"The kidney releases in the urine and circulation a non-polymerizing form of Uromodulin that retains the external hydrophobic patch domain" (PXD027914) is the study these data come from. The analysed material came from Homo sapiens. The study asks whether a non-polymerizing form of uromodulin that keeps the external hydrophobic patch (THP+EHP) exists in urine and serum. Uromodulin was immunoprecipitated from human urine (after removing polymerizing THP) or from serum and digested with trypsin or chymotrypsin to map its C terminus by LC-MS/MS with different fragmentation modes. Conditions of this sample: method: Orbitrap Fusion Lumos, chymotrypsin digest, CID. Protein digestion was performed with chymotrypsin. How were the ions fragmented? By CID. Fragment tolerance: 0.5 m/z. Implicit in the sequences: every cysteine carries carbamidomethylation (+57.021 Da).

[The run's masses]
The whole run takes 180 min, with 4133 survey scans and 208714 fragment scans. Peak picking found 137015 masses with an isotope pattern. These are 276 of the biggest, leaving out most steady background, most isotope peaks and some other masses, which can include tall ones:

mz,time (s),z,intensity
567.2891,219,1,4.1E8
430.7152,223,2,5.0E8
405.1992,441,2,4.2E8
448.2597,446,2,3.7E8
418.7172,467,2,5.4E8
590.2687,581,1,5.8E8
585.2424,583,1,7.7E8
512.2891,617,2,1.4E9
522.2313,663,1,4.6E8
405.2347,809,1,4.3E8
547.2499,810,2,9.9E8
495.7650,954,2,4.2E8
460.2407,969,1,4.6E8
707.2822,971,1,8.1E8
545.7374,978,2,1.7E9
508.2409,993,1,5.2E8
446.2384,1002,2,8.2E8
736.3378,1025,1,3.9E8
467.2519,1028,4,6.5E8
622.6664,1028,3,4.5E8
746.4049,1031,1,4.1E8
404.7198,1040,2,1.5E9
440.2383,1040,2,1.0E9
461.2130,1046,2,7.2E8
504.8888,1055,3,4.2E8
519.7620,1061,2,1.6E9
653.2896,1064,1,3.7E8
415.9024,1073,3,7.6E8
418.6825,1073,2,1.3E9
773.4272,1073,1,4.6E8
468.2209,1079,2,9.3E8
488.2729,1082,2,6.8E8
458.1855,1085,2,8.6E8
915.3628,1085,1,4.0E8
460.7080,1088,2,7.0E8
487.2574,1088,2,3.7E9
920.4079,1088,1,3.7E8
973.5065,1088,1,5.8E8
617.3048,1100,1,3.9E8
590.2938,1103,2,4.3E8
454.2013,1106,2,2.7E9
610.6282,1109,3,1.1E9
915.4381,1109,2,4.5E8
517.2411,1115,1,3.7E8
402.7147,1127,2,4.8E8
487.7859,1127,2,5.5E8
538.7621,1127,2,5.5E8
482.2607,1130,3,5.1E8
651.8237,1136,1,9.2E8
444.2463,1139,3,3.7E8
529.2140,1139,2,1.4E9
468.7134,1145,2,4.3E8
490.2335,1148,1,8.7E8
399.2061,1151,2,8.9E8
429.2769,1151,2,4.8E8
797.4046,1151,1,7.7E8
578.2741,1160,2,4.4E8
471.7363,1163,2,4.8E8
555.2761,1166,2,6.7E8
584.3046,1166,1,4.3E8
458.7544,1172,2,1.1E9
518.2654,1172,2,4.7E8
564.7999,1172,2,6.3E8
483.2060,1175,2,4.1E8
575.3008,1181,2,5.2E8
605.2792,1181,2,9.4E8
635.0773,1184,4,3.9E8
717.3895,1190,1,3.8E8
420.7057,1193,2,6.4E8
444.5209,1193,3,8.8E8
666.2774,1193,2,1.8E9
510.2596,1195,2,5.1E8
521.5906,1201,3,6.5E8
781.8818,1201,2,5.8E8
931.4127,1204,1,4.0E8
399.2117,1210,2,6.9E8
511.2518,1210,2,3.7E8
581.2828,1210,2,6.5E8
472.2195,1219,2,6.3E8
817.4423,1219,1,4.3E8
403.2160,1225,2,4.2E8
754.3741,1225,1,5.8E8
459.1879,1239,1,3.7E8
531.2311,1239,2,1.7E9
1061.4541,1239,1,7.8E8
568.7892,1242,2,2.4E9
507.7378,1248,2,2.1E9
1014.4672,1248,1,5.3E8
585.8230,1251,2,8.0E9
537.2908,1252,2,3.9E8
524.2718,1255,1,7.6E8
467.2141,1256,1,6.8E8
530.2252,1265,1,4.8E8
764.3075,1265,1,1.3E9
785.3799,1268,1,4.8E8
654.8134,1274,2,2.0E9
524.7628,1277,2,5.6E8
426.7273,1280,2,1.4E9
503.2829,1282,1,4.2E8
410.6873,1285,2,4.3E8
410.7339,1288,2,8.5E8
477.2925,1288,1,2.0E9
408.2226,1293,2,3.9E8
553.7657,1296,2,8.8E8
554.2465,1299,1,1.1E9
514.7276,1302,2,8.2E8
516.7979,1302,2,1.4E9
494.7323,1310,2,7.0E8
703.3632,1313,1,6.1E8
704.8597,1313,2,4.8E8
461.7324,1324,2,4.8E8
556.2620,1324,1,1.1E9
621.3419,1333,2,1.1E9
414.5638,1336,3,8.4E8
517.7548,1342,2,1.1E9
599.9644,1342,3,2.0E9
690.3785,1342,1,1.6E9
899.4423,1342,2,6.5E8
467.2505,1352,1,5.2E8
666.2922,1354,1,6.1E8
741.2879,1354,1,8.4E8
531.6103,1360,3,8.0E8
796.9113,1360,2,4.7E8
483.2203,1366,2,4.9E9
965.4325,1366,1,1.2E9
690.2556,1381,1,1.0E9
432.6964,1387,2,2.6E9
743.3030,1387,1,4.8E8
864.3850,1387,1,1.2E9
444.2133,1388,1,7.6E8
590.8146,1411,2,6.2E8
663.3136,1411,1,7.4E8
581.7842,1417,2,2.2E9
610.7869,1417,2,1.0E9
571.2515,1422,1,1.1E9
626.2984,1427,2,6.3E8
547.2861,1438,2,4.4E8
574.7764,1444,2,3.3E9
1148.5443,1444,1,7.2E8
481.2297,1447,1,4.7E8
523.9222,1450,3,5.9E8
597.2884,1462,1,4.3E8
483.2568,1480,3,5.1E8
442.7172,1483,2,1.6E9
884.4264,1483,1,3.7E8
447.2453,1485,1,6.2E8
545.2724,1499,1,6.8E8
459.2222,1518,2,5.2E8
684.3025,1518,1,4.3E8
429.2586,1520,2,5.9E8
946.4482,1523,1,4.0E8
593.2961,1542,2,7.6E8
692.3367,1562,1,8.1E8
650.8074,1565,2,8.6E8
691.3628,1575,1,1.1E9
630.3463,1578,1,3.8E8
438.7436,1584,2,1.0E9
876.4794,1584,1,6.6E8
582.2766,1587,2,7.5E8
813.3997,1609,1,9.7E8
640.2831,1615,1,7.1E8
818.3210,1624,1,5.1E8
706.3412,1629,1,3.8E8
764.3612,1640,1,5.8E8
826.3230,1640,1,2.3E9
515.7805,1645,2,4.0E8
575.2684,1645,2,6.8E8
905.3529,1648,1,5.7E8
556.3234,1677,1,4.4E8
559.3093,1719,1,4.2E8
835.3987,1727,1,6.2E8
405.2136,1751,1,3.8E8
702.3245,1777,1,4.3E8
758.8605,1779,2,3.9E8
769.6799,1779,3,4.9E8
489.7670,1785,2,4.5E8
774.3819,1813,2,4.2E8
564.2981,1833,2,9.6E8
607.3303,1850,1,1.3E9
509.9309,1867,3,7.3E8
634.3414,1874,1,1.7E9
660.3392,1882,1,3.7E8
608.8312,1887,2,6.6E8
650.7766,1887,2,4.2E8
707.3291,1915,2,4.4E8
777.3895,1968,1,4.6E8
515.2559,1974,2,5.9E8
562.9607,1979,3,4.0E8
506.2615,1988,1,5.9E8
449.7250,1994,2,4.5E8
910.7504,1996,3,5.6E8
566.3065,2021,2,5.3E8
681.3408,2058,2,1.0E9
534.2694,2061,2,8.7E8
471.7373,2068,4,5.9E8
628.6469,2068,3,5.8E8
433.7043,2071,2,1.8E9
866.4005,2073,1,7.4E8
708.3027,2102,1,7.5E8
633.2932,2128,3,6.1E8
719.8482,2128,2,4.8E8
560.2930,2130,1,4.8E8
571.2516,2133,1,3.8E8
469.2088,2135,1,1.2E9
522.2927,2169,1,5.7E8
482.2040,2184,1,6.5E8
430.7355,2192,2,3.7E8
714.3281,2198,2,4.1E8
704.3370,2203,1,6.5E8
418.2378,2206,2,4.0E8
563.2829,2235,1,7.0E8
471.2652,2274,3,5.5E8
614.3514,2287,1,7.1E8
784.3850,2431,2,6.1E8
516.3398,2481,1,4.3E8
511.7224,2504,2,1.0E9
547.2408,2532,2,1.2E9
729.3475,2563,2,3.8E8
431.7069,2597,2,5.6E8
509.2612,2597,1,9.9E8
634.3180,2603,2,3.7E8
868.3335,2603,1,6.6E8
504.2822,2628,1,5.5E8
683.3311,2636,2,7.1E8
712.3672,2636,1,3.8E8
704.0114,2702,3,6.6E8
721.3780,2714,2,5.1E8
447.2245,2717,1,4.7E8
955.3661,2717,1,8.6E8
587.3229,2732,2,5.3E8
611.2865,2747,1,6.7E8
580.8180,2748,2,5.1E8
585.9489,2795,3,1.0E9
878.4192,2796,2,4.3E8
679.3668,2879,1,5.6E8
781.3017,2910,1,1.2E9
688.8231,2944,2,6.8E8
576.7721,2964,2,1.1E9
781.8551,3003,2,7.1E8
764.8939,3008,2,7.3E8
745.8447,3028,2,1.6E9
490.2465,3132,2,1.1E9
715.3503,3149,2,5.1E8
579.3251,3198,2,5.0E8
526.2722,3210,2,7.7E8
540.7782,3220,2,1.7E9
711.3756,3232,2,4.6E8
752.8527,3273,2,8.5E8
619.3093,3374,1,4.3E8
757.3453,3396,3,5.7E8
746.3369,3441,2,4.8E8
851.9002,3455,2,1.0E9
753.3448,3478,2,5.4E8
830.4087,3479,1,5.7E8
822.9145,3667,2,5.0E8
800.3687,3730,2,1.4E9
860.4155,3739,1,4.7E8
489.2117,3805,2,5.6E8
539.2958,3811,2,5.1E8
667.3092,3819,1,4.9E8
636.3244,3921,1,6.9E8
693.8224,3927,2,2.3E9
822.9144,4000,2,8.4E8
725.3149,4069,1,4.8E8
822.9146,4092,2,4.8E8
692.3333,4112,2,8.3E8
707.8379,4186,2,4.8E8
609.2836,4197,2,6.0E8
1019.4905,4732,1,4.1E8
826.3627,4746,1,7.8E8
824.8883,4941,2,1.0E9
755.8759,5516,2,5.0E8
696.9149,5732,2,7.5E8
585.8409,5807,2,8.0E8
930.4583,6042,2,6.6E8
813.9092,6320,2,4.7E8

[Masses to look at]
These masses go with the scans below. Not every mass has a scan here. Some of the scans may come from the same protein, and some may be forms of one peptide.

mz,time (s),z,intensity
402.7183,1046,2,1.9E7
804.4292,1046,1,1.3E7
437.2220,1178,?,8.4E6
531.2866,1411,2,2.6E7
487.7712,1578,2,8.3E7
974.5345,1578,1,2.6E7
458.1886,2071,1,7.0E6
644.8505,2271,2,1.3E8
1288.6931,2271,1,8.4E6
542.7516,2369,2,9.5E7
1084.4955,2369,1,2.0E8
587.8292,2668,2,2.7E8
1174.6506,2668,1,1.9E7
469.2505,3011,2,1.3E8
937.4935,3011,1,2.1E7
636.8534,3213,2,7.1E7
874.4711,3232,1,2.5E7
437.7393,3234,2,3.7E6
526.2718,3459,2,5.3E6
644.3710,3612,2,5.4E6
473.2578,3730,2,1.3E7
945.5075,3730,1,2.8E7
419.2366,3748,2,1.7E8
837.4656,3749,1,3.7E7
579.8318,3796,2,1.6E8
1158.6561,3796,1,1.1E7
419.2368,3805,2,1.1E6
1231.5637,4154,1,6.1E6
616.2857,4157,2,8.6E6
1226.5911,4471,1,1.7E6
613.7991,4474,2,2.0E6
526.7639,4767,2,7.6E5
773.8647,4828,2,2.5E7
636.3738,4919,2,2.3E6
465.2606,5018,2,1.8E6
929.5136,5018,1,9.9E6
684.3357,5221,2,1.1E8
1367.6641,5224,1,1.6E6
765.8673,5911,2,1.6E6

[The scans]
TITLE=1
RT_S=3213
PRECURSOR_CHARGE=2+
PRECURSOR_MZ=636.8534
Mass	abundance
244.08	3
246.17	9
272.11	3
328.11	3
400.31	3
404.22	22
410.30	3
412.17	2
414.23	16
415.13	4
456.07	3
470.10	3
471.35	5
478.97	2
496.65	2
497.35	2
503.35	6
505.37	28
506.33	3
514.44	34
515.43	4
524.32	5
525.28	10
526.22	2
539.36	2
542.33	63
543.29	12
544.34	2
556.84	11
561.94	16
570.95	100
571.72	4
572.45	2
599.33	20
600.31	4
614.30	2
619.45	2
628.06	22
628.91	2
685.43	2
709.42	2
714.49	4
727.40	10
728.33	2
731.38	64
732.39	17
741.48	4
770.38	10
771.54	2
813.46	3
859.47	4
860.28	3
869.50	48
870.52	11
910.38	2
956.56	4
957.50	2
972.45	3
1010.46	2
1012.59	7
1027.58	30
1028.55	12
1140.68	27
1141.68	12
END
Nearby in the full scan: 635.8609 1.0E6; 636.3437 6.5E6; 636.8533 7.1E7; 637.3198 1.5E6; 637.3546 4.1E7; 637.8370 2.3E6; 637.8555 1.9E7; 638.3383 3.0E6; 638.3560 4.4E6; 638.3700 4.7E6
Proposed peptide: KTALQPMVSALN
Certainty: very strong
Protein: Uromodulin (UMOD, P07911)
Peak annotations: 246.17 is y2; 404.22 is y4; 414.23 is b4; 415.13 is b4 M+1; 503.35 is y5; 514.44 is b10++ or a5; 524.32 is b5-H2O; 525.28 is b5-NH3; 526.22 is b5-NH3 M+1; 542.33 is b5; 543.29 is b5 M+1; 570.95 is b11++; 628.06 is precursor-H2O++; 731.38 is y7; 732.39 is y7 M+1; 770.38 is b7; 771.54 is b7 M+1; 859.47 is y8; 860.28 is y8 M+1; 869.50 is b8; 870.52 is b8 M+1; 956.56 is b9; 957.50 is b9 M+1; 972.45 is y9; 1027.58 is b10; 1028.55 is b10 M+1; 1140.68 is b11; 1141.68 is b11 M+1

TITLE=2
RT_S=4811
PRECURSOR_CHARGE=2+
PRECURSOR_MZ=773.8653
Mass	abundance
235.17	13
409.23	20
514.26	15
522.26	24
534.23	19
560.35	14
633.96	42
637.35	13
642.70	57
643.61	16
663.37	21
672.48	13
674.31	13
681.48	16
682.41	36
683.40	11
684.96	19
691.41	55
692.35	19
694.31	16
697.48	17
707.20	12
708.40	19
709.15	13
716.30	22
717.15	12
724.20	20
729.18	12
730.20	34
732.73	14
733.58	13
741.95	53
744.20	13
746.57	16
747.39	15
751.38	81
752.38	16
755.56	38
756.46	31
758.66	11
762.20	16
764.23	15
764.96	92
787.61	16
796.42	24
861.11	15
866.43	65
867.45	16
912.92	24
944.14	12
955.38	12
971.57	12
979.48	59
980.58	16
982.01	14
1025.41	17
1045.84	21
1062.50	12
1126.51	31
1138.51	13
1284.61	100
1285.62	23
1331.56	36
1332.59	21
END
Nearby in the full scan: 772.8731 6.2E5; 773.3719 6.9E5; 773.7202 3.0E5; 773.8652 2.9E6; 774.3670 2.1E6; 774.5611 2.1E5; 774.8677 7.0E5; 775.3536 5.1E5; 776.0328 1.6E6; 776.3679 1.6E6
Proposed peptide: YVGTM(ox)LDGGDLSRF
Certainty: very strong
Protein: Uromodulin (UMOD, P07911)
Peak annotations: 235.17 is a2; 409.23 is y3; 522.26 is y4; 637.35 is y5; 642.70 is y12++; 663.37 is b6-H2O; 681.48 is b6; 691.41 is b13++; 694.31 is y6; 751.38 is y7; 752.38 is y7 M+1; 764.96 is precursor-H2O++; 796.42 is b7; 866.43 is y8; 867.45 is y8 M+1; 979.48 is y9; 980.58 is y9 M+1; 1025.41 is b10; 1126.51 is y10; 1138.51 is b11; 1284.61 is y12; 1285.62 is y12 M+1

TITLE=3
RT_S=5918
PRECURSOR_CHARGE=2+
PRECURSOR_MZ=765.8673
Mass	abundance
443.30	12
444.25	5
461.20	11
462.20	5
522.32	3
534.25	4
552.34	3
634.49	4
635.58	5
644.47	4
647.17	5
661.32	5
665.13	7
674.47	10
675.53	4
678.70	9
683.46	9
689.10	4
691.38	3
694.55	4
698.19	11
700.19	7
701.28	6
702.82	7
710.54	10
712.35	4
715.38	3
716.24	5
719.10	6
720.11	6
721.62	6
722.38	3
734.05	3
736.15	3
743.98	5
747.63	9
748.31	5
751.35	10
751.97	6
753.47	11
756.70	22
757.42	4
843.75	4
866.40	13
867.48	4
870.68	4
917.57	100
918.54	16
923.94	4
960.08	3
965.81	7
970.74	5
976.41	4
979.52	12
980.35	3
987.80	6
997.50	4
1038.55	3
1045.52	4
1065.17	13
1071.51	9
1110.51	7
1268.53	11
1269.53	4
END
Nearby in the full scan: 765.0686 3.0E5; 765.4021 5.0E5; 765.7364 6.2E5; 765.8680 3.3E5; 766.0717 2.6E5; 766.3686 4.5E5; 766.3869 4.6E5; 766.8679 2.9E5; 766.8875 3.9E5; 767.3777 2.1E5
Compared with scan 2, this peptide measures about 16.00 Da lighter. Shared peaks include that scan's y4, y7, y8 and y9. Moved by the same mass, divided by the ion's charge: scan 2's b13++ to 683.46, y10 to 1110.51, y12 to 1268.53.
Proposed peptide: YVGTMLDGGDLSRF
Certainty: very strong
Protein: Uromodulin (UMOD, P07911)
Peak annotations: 522.32 is y4; 534.25 is b5-H2O; 552.34 is b5; 683.46 is b13++; 751.35 is y7; 756.70 is precursor-H2O++; 866.40 is y8; 867.48 is y8 M+1; 979.52 is y9; 980.35 is y9 M+1; 1110.51 is y10; 1268.53 is y12; 1269.53 is y12 M+1

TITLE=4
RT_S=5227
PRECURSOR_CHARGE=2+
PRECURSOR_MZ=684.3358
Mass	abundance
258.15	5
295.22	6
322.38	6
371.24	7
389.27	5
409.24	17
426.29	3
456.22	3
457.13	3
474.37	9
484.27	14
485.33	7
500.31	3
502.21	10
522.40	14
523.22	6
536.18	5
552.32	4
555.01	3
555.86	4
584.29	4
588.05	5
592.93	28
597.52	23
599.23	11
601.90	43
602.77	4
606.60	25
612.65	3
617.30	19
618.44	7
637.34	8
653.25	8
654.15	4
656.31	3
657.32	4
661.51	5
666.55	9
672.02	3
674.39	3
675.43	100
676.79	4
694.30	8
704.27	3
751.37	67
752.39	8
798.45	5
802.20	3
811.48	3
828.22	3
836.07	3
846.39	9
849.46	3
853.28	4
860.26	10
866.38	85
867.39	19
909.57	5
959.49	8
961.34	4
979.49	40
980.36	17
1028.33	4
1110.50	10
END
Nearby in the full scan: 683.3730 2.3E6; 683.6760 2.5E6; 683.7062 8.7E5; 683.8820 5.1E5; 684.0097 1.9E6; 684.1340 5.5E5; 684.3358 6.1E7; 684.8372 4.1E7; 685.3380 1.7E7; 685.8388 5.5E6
Compared with scan 3, this peptide measures about 163.06 Da lighter. Shared peaks include that scan's y4, y7, y8, y9 and y10. Moved by the same mass, divided by the ion's charge: scan 3's b5 to 389.27 (b4 here), b13++ to 601.90 (b12++ here).
Proposed peptide: VGTMLDGGDLSRF
Certainty: very strong
Protein: Uromodulin (UMOD, P07911)
Peak annotations: 258.15 is b3; 371.24 is b4-H2O; 389.27 is b4; 409.24 is y3; 474.37 is a5; 484.27 is b5-H2O; 502.21 is b5; 522.40 is y4; 523.22 is y4 M+1; 555.86 is y10++; 597.52 is y11-H2O++; 599.23 is b6-H2O; 601.90 is b12++; 606.60 is y11++; 617.30 is b6; 618.44 is b6 M+1; 637.34 is y5; 656.31 is b7-H2O; 674.39 is b7; 675.43 is precursor-H2O++; 694.30 is y6; 751.37 is y7; 752.39 is y7 M+1; 846.39 is b9; 849.46 is y8-NH3; 866.38 is y8; 867.39 is y8 M+1; 959.49 is b10; 979.49 is y9; 980.36 is y9 M+1; 1110.50 is y10

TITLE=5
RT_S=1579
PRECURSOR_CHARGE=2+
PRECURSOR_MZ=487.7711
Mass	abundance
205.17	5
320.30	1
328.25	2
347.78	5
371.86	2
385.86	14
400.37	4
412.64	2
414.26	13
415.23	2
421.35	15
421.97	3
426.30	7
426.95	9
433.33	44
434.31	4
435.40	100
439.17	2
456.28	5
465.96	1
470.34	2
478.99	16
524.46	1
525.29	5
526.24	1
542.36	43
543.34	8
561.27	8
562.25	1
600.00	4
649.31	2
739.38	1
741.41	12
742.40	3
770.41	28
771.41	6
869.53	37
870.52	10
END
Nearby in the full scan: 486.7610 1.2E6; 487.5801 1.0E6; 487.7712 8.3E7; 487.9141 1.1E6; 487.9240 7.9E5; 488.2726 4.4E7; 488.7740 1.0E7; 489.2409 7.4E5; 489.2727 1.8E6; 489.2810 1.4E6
Relative to scan 1, the neutral mass is about 298.16 Da lighter. Shared peaks include that scan's b4, b5, b7 and b8. Shifted by that mass: that scan's y5 to 205.17 (y2 here), y7 to 433.33 (y4 here), y8 to 561.27 (y5 here).
Proposed peptide: KTALQPMVS
Certainty: very strong
Protein: Uromodulin (UMOD, P07911)
Peak annotations: 205.17 is y2; 385.86 is b7++; 414.26 is b4; 433.33 is y4; 434.31 is y4 M+1; 435.40 is b8++; 478.99 is precursor-H2O++; 525.29 is b5-NH3; 526.24 is b5-NH3 M+1; 542.36 is b5; 561.27 is y5; 562.25 is y5 M+1; 770.41 is b7; 771.41 is b7 M+1; 869.53 is b8; 870.52 is b8 M+1

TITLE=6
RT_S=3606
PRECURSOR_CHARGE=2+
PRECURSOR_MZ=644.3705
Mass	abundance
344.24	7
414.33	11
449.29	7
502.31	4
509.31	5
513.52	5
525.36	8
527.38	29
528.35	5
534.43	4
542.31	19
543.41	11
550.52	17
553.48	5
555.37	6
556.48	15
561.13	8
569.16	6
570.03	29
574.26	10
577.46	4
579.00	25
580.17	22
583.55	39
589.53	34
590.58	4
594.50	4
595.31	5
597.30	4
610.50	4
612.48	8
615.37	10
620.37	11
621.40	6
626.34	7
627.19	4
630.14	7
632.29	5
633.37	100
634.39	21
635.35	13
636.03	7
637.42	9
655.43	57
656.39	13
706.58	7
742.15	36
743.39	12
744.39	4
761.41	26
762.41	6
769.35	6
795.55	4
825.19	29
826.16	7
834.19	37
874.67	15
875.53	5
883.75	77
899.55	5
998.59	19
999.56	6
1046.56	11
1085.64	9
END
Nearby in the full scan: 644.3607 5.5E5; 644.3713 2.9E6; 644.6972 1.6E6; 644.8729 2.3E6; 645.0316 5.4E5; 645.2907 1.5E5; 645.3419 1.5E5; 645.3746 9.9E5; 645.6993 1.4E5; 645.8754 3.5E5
Proposed peptide: LKTALQPM(ox)VSAL
Certainty: very strong
Protein: Uromodulin (UMOD, P07911)
Peak annotations: 414.33 is b4; 509.31 is b5-H2O; 527.38 is b5; 528.35 is b5 M+1; 579.00 is b11++ or y11-H2O++; 615.37 is y6-H2O; 633.37 is y6; 634.39 is y6 M+1; 637.42 is b6-H2O; 655.43 is b6; 656.39 is b6 M+1; 761.41 is y7; 762.41 is y7 M+1; 899.55 is b8; 998.59 is b9; 999.56 is b9 M+1; 1046.56 is y10; 1085.64 is b10

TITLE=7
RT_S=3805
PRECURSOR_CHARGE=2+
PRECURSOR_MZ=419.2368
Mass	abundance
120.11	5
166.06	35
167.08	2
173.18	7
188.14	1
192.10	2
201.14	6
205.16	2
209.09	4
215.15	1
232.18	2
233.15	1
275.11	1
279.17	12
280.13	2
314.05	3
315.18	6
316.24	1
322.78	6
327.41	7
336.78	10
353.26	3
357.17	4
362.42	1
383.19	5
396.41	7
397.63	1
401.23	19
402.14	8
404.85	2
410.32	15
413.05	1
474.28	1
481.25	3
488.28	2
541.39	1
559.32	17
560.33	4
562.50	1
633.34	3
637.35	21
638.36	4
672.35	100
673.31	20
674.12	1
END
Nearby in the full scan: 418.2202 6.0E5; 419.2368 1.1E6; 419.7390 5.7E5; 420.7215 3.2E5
Proposed peptide: TVRMALF
Certainty: very strong
Protein: Uromodulin (UMOD, P07911)
Peak annotations: 120.11 is Imm-F; 166.06 is y1; 173.18 is a2; 201.14 is b2; 279.17 is y2; 336.78 is b6++; 357.17 is b3; 410.32 is precursor-H2O++; 481.25 is y4; 488.28 is b4; 559.32 is b5; 560.33 is b5 M+1; 637.35 is y5; 638.36 is y5 M+1; 672.35 is b6; 673.31 is b6 M+1

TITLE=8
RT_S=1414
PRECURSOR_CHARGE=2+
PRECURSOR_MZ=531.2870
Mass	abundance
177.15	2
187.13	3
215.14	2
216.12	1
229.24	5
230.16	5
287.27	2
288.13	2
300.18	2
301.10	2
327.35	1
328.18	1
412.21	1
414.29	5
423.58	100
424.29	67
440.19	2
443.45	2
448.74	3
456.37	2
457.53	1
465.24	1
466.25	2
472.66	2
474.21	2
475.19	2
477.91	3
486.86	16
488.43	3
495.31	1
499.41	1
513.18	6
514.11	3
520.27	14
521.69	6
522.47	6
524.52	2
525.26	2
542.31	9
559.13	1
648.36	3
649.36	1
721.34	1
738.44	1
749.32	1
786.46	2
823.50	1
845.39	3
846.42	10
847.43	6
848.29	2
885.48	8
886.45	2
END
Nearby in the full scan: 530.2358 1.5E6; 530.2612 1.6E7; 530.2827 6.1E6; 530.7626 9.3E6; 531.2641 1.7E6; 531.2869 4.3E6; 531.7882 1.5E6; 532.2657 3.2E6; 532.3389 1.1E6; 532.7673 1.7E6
Compared with scan 5, this peptide measures about 87.03 Da heavier. The peaks in common include that scan's b4 and b5. Moved by the same mass: scan 5's y4 to 520.27 (y5 here), y5 to 648.36 (y6 here).
Proposed peptide: KTALQPM(ox)VSA
Certainty: strong
Protein: Uromodulin (UMOD, P07911)
Peak annotations: 230.16 is b2; 301.10 is b3; 414.29 is b4; 486.86 is b9++; 520.27 is y5; 525.26 is b5-NH3; 542.31 is b5; 648.36 is y6; 649.36 is y6 M+1; 786.46 is b7; 885.48 is b8; 886.45 is b8 M+1

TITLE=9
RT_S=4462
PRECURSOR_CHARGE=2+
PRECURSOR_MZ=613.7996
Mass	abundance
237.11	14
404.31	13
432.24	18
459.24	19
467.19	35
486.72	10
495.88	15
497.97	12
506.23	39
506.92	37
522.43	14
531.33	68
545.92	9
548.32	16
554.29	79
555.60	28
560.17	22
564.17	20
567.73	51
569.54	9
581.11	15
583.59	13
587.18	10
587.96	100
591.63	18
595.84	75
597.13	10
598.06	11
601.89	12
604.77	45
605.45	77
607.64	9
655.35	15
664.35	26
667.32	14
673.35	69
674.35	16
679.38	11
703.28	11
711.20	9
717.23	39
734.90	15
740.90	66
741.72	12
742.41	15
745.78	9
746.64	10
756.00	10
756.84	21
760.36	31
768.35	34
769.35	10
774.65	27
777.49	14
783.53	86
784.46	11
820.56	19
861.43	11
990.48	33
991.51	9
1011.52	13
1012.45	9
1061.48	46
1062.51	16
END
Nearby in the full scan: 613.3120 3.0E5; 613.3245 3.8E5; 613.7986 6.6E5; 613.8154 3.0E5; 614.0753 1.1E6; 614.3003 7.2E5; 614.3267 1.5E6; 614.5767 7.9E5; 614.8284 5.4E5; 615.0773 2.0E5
Proposed peptide: QGSSVTLSTEAF
Certainty: very strong
Protein: Uromodulin (UMOD, P07911)
Peak annotations: 237.11 is y2; 459.24 is b5; 467.19 is y4; 554.29 is y5; 560.17 is b6; 604.77 is precursor-H2O++; 655.35 is b7-H2O; 667.32 is y6; 673.35 is b7; 674.35 is b7 M+1; 742.41 is b8-H2O; 760.36 is b8; 768.35 is y7; 769.35 is y7 M+1; 861.43 is b9; 990.48 is b10; 991.51 is b10 M+1; 1061.48 is b11; 1062.51 is b11 M+1

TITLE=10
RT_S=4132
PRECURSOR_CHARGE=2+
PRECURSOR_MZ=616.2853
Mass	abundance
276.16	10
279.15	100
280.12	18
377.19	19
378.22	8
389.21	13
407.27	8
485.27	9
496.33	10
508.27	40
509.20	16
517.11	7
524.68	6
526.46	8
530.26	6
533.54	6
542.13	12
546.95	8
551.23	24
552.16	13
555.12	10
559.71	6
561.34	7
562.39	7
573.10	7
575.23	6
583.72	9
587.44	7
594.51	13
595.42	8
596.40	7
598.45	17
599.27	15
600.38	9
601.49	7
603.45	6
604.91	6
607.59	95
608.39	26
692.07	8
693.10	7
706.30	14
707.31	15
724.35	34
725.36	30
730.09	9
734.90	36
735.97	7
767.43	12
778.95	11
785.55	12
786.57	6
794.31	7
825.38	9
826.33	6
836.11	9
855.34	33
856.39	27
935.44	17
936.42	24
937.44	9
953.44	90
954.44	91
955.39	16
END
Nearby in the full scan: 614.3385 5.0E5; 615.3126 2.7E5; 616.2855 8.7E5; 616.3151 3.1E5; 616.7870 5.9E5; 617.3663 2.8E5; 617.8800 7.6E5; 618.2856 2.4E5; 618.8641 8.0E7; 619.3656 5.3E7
Proposed peptide: FQTPSYTQPY
Certainty: very strong
Protein: Uromodulin (UMOD, P07911)
Peak annotations: 276.16 is b2; 279.15 is y2; 377.19 is b3; 389.21 is y3-H2O; 407.27 is y3; 508.27 is y4; 509.20 is y4 M+1; 561.34 is b5; 607.59 is precursor-H2O++; 706.30 is b6-H2O; 707.31 is b6-NH3; 724.35 is b6; 825.38 is b7; 855.34 is y7; 935.44 is b8-H2O; 936.42 is b8-NH3; 937.44 is b8-NH3 M+1; 953.44 is b8

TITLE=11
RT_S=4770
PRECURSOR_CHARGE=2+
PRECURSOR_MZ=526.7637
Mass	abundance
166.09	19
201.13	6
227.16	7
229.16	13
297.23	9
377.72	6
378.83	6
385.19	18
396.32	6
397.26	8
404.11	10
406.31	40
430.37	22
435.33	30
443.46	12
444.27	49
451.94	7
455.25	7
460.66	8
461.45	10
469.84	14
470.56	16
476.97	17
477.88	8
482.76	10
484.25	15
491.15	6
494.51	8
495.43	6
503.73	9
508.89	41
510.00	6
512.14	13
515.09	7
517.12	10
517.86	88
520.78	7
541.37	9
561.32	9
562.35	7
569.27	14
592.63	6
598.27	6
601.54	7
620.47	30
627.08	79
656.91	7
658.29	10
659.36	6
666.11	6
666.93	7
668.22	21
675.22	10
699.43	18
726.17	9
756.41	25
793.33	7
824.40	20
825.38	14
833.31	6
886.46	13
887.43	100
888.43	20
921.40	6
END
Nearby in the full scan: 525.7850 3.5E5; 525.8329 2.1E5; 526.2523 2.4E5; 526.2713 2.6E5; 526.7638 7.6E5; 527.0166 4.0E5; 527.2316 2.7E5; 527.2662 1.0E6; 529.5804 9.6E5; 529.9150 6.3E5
Proposed peptide: N(deam)IRVGGTGMF
Certainty: strong
Protein: Uromodulin (UMOD, P07911)
Peak annotations: 166.09 is y1; 201.13 is a2; 229.16 is b2; 297.23 is y2; 385.19 is b3; 444.27 is b9++; 455.25 is y4; 484.25 is b4; 512.14 is y5; 517.86 is precursor-H2O++; 541.37 is b5; 569.27 is y6; 598.27 is b6; 668.22 is y7; 699.43 is b7; 756.41 is b8; 824.40 is y8; 887.43 is b9; 888.43 is b9 M+1

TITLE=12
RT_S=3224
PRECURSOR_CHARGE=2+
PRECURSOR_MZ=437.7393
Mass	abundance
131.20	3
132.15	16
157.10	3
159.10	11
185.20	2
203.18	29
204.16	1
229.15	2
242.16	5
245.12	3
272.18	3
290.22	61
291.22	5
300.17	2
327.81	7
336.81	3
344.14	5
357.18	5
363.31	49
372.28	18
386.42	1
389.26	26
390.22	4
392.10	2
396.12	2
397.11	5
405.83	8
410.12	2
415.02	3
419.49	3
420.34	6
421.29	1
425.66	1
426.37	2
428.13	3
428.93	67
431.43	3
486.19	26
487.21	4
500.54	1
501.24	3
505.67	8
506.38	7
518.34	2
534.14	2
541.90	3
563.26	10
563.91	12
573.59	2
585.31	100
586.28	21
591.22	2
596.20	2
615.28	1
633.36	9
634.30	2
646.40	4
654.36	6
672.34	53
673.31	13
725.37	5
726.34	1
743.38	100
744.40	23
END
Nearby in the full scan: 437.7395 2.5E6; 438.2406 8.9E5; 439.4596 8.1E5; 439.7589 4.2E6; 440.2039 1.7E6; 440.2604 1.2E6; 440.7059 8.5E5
Relative to scan 6, this peptide measures about 413.26 Da lighter. Recurring here: scan 6's y6. Moved by the same mass: scan 6's b6 to 242.16 (b2 here), b8 to 486.19 (b4 here), b9 to 585.31 (b5 here), b10 to 672.34 (b6 here).
Proposed peptide: LQPM(ox)VSAL
Certainty: strong
Protein: Uromodulin (UMOD, P07911)
Peak annotations: 132.15 is y1; 185.20 is y2-H2O; 203.18 is y2; 242.16 is b2; 272.18 is y3-H2O; 290.22 is y3; 389.26 is y4; 390.22 is y4 M+1; 428.93 is precursor-H2O++; 486.19 is b4; 487.21 is b4 M+1; 585.31 is b5; 586.28 is b5 M+1; 633.36 is y6; 634.30 is y6 M+1; 654.36 is b6-H2O; 672.34 is b6; 673.31 is b6 M+1; 725.37 is b7-H2O; 743.38 is b7

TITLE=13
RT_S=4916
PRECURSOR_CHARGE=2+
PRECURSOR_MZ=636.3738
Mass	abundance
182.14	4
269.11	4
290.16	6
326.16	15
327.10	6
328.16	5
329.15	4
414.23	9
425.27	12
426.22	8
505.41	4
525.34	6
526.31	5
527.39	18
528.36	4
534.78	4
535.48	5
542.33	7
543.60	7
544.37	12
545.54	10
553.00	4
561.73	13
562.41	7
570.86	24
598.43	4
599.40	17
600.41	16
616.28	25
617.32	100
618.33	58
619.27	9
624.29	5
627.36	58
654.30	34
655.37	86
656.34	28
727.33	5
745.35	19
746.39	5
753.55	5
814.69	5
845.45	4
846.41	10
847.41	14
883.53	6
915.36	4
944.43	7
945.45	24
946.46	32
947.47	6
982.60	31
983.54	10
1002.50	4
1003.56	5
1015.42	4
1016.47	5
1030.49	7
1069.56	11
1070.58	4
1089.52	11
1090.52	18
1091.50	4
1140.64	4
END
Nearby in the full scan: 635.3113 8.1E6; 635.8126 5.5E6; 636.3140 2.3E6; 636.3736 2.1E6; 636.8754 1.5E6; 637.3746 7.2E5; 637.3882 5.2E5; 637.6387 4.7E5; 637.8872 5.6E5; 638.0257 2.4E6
Compared with scan 6, this peptide measures about 15.99 Da lighter. Shared peaks include scan 6's b4, b5 and b6. Shifted by that mass: that scan's b8 to 883.53, b9 to 982.60, b10 to 1069.56, y6 to 617.32, y7 to 745.35.
Proposed peptide: LKTALQPMVSAL
Certainty: very strong
Protein: Uromodulin (UMOD, P07911)
Peak annotations: 290.16 is y3; 326.16 is b3-NH3; 414.23 is b4; 527.39 is b5; 528.36 is b5 M+1; 570.86 is b11++ or y11-H2O++; 599.40 is y6-H2O; 617.32 is y6; 627.36 is precursor-H2O++; 655.37 is b6; 656.34 is b6 M+1; 727.33 is y7-H2O; 745.35 is y7; 746.39 is y7 M+1; 883.53 is b8; 982.60 is b9; 983.54 is b9 M+1; 1030.49 is y10; 1069.56 is b10; 1070.58 is b10 M+1

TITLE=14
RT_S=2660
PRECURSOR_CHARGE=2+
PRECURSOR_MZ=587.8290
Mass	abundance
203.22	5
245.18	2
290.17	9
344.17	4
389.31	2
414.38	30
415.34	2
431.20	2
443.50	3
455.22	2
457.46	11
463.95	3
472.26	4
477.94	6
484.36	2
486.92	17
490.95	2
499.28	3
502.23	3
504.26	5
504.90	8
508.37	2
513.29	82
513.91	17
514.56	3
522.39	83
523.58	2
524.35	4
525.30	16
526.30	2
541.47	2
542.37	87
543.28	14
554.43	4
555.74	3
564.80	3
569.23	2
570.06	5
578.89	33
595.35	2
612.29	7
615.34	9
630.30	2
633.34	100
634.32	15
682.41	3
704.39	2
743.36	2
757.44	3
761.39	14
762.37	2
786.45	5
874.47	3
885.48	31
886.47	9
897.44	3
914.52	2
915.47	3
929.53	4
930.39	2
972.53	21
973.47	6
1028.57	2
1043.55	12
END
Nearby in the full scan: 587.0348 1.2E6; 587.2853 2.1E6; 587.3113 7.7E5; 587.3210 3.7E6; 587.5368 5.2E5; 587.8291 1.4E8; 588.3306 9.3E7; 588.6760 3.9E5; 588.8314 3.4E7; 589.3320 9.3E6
Relative to scan 6, this peptide measures about 113.08 Da lighter. Recurring here: that scan's y6 and y7. Shifted by that mass: that scan's b5 to 414.38 (b4 here), b6 to 542.37 (b5 here), b8 to 786.45 (b7 here), b9 to 885.48 (b8 here), b10 to 972.53 (b9 here).
Proposed peptide: KTALQPM(ox)VSAL
Certainty: very strong
Protein: Uromodulin (UMOD, P07911)
Peak annotations: 203.22 is y2; 290.17 is y3; 389.31 is y4; 414.38 is b4; 415.34 is b4 M+1; 486.92 is b9++; 513.29 is b10-H2O++; 522.39 is b10++; 524.35 is b5-H2O; 525.30 is b5-NH3; 526.30 is b5-NH3 M+1; 542.37 is b5; 543.28 is b5 M+1; 578.89 is precursor-H2O++; 615.34 is y6-H2O; 633.34 is y6; 634.32 is y6 M+1; 743.36 is y7-H2O; 761.39 is y7; 762.37 is y7 M+1; 786.45 is b7; 874.47 is y8; 885.48 is b8; 886.47 is b8 M+1; 972.53 is b9; 973.47 is b9 M+1; 1028.57 is y10-H2O; 1043.55 is b10

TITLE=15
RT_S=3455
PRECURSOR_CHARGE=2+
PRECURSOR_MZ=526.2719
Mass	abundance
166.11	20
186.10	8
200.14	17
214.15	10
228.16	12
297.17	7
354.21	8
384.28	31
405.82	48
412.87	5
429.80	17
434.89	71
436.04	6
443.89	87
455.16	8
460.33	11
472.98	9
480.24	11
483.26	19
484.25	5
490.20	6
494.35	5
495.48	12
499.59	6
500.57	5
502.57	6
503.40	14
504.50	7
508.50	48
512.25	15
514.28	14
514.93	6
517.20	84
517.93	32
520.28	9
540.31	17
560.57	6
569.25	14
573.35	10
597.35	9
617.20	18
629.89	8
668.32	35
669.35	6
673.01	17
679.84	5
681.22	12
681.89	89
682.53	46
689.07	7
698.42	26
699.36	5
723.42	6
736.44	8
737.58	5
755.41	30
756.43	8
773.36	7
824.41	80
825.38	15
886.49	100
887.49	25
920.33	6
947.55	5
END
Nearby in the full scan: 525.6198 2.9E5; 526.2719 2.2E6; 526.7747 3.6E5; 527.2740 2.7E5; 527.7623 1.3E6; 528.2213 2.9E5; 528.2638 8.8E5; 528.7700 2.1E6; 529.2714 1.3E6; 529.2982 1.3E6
Relative to scan 11, the neutral mass is about 0.98 Da lighter. The peaks in common include scan 11's b9++, y1, y2, y4, y5, y6, y7 and y8.
Proposed peptide: NIRVGGTGMF
Certainty: very strong
Protein: Uromodulin (UMOD, P07911)
Peak annotations: 166.11 is y1; 200.14 is a2; 228.16 is b2; 297.17 is y2; 354.21 is y3; 384.28 is b3; 412.87 is y8++; 443.89 is b9++; 455.16 is y4; 483.26 is b4; 484.25 is b4 M+1; 494.35 is y5-H2O; 512.25 is y5; 517.20 is precursor-H2O++; 540.31 is b5; 569.25 is y6; 597.35 is b6; 668.32 is y7; 669.35 is y7 M+1; 698.42 is b7; 699.36 is b7 M+1; 755.41 is b8; 756.43 is b8 M+1; 824.41 is y8; 825.38 is y8 M+1; 886.49 is b9; 887.49 is b9 M+1

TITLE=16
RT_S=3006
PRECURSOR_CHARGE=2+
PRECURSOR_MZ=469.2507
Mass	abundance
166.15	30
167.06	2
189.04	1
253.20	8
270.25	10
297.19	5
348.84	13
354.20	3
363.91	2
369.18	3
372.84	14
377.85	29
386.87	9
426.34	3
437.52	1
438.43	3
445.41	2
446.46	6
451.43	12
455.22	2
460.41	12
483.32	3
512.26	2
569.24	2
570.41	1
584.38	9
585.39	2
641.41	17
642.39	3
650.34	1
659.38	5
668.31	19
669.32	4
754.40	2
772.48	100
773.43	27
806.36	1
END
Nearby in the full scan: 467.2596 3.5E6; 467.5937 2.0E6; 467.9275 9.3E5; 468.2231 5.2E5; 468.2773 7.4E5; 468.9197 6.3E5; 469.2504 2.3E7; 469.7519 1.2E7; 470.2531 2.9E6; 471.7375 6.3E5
Against scan 15, this peptide measures about 114.04 Da lighter. The peaks in common include scan 15's y1, y2, y3 and y7. Moved by the same mass: that scan's b3 to 270.25 (b2 here), b4 to 369.18 (b3 here), b5 to 426.34 (b4 here), b6 to 483.32 (b5 here), b7 to 584.38 (b6 here).
Proposed peptide: IRVGGTGMF
Certainty: very strong
Protein: Uromodulin (UMOD, P07911)
Peak annotations: 166.15 is y1; 253.20 is b2-NH3; 270.25 is b2; 297.19 is y2; 354.20 is y3; 369.18 is b3; 386.87 is b8++; 426.34 is b4; 460.41 is precursor-H2O++; 483.32 is b5; 584.38 is b6; 585.39 is b6 M+1; 641.41 is b7; 642.39 is b7 M+1; 650.34 is y7-H2O; 668.31 is y7; 669.32 is y7 M+1; 754.40 is b8-H2O; 772.48 is b8; 773.43 is b8 M+1

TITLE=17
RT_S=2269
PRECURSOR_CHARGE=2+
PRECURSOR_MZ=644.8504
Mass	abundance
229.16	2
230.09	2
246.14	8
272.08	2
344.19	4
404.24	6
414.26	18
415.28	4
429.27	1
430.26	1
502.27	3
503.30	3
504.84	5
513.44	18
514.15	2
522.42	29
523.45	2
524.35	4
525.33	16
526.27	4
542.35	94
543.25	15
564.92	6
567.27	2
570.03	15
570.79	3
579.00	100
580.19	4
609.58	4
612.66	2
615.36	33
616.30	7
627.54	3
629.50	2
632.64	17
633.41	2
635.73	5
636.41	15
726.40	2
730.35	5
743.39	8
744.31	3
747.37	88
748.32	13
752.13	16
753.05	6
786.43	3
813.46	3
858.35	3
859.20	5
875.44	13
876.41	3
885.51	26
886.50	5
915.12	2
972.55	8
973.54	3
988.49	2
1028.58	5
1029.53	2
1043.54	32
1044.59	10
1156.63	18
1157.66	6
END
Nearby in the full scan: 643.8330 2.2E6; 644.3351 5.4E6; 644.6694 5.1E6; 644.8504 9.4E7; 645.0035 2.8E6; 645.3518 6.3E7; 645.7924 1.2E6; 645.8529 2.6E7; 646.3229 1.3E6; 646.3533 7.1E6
Relative to scan 1, this peptide measures about 15.99 Da heavier. Recurring here: scan 1's b4, b5, y2, y4 and y5. Moved by the same mass: that scan's b7 to 786.43, b8 to 885.51, b9 to 972.55, b10 to 1043.54, b11 to 1156.63.
Proposed peptide: KTALQPM(ox)VSALN
Certainty: very strong
Protein: Uromodulin (UMOD, P07911)
Peak annotations: 229.16 is y2-NH3; 246.14 is y2; 404.24 is y4; 414.26 is b4; 415.28 is b4 M+1; 503.30 is y5; 513.44 is b10-H2O++; 522.42 is b10++; 524.35 is b5-H2O; 525.33 is b5-NH3; 526.27 is b5-NH3 M+1; 542.35 is b5; 543.25 is b5 M+1; 579.00 is b11++; 730.35 is y7-NH3; 747.37 is y7; 748.32 is y7 M+1; 786.43 is b7; 858.35 is y8-NH3; 875.44 is y8; 876.41 is y8 M+1; 885.51 is b8; 886.50 is b8 M+1; 972.55 is b9; 973.54 is b9 M+1; 1043.54 is b10; 1044.59 is b10 M+1; 1156.63 is b11; 1157.66 is b11 M+1

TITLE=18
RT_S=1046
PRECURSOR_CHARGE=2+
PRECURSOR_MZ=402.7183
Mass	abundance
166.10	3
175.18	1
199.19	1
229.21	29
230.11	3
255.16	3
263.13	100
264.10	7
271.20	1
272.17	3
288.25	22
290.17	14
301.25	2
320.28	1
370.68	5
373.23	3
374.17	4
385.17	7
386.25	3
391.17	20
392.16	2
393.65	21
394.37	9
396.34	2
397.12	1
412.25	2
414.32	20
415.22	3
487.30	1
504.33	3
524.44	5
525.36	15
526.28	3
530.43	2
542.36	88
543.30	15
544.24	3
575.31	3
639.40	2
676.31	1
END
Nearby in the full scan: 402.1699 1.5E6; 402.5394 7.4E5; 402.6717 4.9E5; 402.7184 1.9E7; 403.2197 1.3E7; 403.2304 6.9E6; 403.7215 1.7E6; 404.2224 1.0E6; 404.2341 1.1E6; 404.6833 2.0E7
Compared with scan 8, this peptide measures about 257.14 Da lighter. The peaks in common include that scan's b3, b4 and b5. Moved by the same mass: scan 8's y5 to 263.13 (y2 here), y6 to 391.17 (y3 here).
Proposed peptide: KTALQPM(ox)
Certainty: very strong
Protein: Uromodulin (UMOD, P07911)
Peak annotations: 166.10 is y1; 263.13 is y2; 301.25 is b3; 373.23 is y3-H2O; 374.17 is y3-NH3; 391.17 is y3; 392.16 is y3 M+1; 393.65 is precursor-H2O++; 396.34 is b4-H2O; 414.32 is b4; 415.22 is b4 M+1; 504.33 is y4; 524.44 is b5-H2O; 525.36 is b5-NH3; 526.28 is b5-NH3 M+1; 542.36 is b5; 543.30 is b5 M+1; 575.31 is y5; 639.40 is b6

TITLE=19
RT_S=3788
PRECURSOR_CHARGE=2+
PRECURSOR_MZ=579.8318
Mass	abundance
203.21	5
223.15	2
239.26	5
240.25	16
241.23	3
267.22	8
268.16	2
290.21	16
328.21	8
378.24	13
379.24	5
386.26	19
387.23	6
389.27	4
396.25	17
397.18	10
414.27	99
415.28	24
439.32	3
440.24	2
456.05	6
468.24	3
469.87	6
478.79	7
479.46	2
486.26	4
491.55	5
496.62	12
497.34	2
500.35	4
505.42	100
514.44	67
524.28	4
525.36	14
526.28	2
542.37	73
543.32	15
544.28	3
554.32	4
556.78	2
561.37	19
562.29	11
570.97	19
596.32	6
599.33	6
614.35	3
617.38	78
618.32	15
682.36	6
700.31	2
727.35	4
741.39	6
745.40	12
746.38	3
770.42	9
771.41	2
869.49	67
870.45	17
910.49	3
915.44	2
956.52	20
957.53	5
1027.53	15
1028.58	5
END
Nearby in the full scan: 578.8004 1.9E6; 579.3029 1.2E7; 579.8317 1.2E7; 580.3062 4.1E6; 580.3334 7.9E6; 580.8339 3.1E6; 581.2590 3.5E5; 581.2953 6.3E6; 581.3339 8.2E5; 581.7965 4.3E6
Relative to scan 14, this peptide measures about 15.99 Da lighter. The peaks in common include scan 14's b4, b5, y2, y3 and y4. Moved by the same mass, divided by the ion's charge: scan 14's b7 to 770.42, b8 to 869.49, b9 to 956.52, b10 to 1027.53, b10++ to 514.44.
Proposed peptide: KTALQPMVSAL
Certainty: very strong
Protein: Uromodulin (UMOD, P07911)
Peak annotations: 203.21 is y2; 290.21 is y3; 386.26 is a4; 389.27 is y4; 396.25 is b4-H2O; 414.27 is b4; 415.28 is b4 M+1; 505.42 is b10-H2O++; 514.44 is b10++; 524.28 is b5-H2O; 525.36 is b5-NH3; 526.28 is b5-NH3 M+1; 542.37 is b5; 543.32 is b5 M+1; 570.97 is precursor-H2O++; 599.33 is y6-H2O; 617.38 is y6; 618.32 is y6 M+1; 727.35 is y7-H2O; 745.40 is y7; 746.38 is y7 M+1; 770.42 is b7; 771.41 is b7 M+1; 869.49 is b8; 870.45 is b8 M+1; 956.52 is b9; 957.53 is b9 M+1; 1027.53 is b10; 1028.58 is b10 M+1

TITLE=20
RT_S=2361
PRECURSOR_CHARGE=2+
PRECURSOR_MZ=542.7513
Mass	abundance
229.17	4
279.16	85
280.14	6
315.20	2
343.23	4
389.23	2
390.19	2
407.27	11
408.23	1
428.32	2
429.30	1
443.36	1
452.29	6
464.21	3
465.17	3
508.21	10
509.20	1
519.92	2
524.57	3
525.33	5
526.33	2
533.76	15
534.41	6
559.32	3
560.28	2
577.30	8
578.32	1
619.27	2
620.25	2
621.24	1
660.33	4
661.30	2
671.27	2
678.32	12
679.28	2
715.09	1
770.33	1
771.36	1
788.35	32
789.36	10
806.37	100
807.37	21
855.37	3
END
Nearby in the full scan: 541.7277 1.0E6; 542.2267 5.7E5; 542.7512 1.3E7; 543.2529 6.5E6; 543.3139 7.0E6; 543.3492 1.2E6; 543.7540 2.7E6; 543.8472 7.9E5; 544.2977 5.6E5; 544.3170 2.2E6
Compared with scan 10, this peptide measures about 147.07 Da lighter. Shared peaks include scan 10's y2, y3, y4 and y7. Moved by the same mass: that scan's b6 to 577.30 (b5 here), b7 to 678.32 (b6 here), b8 to 806.37 (b7 here).
Proposed peptide: QTPSYTQPY
Certainty: very strong
Protein: Uromodulin (UMOD, P07911)
Peak annotations: 279.16 is y2; 390.19 is y3-NH3; 407.27 is y3; 408.23 is y3 M+1; 508.21 is y4; 509.20 is y4 M+1; 533.76 is precursor-H2O++; 559.32 is b5-H2O; 577.30 is b5; 578.32 is b5 M+1; 660.33 is b6-H2O; 678.32 is b6; 679.28 is b6 M+1; 788.35 is b7-H2O; 806.37 is b7; 807.37 is b7 M+1; 855.37 is y7

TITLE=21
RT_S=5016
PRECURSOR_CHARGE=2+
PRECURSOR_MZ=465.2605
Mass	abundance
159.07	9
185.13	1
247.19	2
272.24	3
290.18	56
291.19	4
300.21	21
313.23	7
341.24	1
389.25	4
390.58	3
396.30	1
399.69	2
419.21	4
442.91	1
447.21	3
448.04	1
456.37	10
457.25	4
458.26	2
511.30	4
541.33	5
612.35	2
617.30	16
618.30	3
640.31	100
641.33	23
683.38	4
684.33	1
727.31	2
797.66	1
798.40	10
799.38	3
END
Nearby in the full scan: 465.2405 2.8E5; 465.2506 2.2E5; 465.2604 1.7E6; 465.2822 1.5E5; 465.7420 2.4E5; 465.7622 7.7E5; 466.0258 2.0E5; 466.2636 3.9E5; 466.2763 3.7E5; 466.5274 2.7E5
Relative to scan 19, this peptide measures about 229.14 Da lighter. Shared peaks include scan 19's y3, y4 and y6. Moved by the same mass: that scan's b5 to 313.23 (b3 here), b7 to 541.33 (b5 here), b8 to 640.31 (b6 here), b10 to 798.40 (b8 here).
Proposed peptide: ALQPMVSAL
Certainty: very strong
Protein: Uromodulin (UMOD, P07911)
Peak annotations: 272.24 is y3-H2O; 290.18 is y3; 313.23 is b3; 389.25 is y4; 456.37 is precursor-H2O++; 541.33 is b5; 617.30 is y6; 618.30 is y6 M+1; 640.31 is b6; 641.33 is b6 M+1; 798.40 is b8; 799.38 is b8 M+1

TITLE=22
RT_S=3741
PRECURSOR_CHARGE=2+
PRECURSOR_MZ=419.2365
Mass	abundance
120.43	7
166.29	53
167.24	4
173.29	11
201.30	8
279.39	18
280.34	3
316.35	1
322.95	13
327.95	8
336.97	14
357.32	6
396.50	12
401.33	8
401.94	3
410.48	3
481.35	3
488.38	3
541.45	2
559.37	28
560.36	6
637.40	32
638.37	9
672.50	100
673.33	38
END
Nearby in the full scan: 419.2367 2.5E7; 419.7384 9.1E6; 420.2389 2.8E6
The same precursor as scan 7. The peaks in common include scan 7's b4, b5, b6, b6++, y1, y2, y4 and y5.
Proposed peptide: TVRMALF
Certainty: strong
Protein: Uromodulin (UMOD, P07911)
Peak annotations: 166.29 is y1; 173.29 is a2; 201.30 is b2; 279.39 is y2; 327.95 is b6-H2O++; 336.97 is b6++; 357.32 is b3; 410.48 is precursor-H2O++; 481.35 is y4; 488.38 is b4; 541.45 is b5-H2O; 559.37 is b5; 560.36 is b5 M+1; 637.40 is y5; 638.37 is y5 M+1; 672.50 is b6; 673.33 is b6 M+1

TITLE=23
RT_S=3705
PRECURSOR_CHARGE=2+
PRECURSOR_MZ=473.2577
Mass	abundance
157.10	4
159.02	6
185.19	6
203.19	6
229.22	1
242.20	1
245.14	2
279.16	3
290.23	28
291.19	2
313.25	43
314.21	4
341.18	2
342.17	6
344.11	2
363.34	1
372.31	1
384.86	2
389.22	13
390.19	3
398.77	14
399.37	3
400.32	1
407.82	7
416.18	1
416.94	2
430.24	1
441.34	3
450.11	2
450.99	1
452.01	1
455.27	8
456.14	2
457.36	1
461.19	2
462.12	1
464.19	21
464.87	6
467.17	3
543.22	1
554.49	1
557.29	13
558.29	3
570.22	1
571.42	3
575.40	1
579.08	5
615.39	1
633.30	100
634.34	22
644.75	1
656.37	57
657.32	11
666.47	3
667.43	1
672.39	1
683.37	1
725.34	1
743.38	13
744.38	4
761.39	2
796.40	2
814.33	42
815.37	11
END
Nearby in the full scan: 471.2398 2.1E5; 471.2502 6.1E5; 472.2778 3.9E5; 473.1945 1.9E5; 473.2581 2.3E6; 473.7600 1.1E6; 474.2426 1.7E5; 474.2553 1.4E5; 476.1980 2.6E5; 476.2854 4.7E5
Compared with scan 21, the neutral mass is about 15.99 Da heavier. The peaks in common include that scan's b3, y3 and y4. Moved by the same mass: that scan's b5 to 557.29, b6 to 656.37, b8 to 814.33, y6 to 633.30.
Proposed peptide: ALQPM(ox)VSAL
Certainty: strong
Protein: Uromodulin (UMOD, P07911)
Peak annotations: 157.10 is a2; 203.19 is y2; 290.23 is y3; 313.25 is b3; 389.22 is y4; 390.19 is y4 M+1; 464.19 is precursor-H2O++; 557.29 is b5; 558.29 is b5 M+1; 633.30 is y6; 634.34 is y6 M+1; 656.37 is b6; 657.32 is b6 M+1; 743.38 is b7; 814.33 is b8; 815.37 is b8 M+1

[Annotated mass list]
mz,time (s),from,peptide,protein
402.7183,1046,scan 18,KTALQPM(ox),UMOD
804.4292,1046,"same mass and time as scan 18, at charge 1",KTALQPM(ox),UMOD
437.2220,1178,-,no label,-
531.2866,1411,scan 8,KTALQPM(ox)VSA,UMOD
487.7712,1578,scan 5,KTALQPMVS,UMOD
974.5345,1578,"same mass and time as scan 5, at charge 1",KTALQPMVS,UMOD
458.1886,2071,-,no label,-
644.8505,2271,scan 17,KTALQPM(ox)VSALN,UMOD
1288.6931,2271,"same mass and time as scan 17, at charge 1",KTALQPM(ox)VSALN,UMOD
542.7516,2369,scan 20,QTPSYTQPY,UMOD
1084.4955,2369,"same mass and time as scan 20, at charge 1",QTPSYTQPY,UMOD
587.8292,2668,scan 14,KTALQPM(ox)VSAL,UMOD
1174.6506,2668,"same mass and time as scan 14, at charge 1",KTALQPM(ox)VSAL,UMOD
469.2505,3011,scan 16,IRVGGTGMF,UMOD
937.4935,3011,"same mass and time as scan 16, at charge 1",IRVGGTGMF,UMOD
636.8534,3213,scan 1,KTALQPMVSALN,UMOD
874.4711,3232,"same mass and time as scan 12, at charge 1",LQPM(ox)VSAL,UMOD
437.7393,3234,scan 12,LQPM(ox)VSAL,UMOD
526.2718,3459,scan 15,NIRVGGTGMF,UMOD
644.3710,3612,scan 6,LKTALQPM(ox)VSAL,UMOD
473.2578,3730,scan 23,ALQPM(ox)VSAL,UMOD
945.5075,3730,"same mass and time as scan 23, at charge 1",ALQPM(ox)VSAL,UMOD
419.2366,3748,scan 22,TVRMALF,UMOD
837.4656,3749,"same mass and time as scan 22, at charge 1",TVRMALF,UMOD
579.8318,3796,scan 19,KTALQPMVSAL,UMOD
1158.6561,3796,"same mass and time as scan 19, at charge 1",KTALQPMVSAL,UMOD
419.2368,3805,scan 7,TVRMALF,UMOD
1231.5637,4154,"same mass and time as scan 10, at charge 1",FQTPSYTQPY,UMOD
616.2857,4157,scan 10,FQTPSYTQPY,UMOD
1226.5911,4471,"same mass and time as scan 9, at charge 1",QGSSVTLSTEAF,UMOD
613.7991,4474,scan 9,QGSSVTLSTEAF,UMOD
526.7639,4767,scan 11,N(deam)IRVGGTGMF,UMOD
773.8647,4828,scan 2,YVGTM(ox)LDGGDLSRF,UMOD
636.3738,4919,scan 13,LKTALQPMVSAL,UMOD
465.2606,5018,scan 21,ALQPMVSAL,UMOD
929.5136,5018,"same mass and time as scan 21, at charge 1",ALQPMVSAL,UMOD
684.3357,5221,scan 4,VGTMLDGGDLSRF,UMOD
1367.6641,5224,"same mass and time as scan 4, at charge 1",VGTMLDGGDLSRF,UMOD
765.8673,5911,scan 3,YVGTMLDGGDLSRF,UMOD

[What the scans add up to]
- Scans 1, 2, 3, 4, 5, 6, 7, 8, 9, 10, 11, 12, 13, 14, 15, 16, 17, 18, 19, 20, 21, 22 and 23: 16 peptides of Uromodulin (UMOD, P07911). These scans cover residues 435-484 and 486-499 of its 640 residues.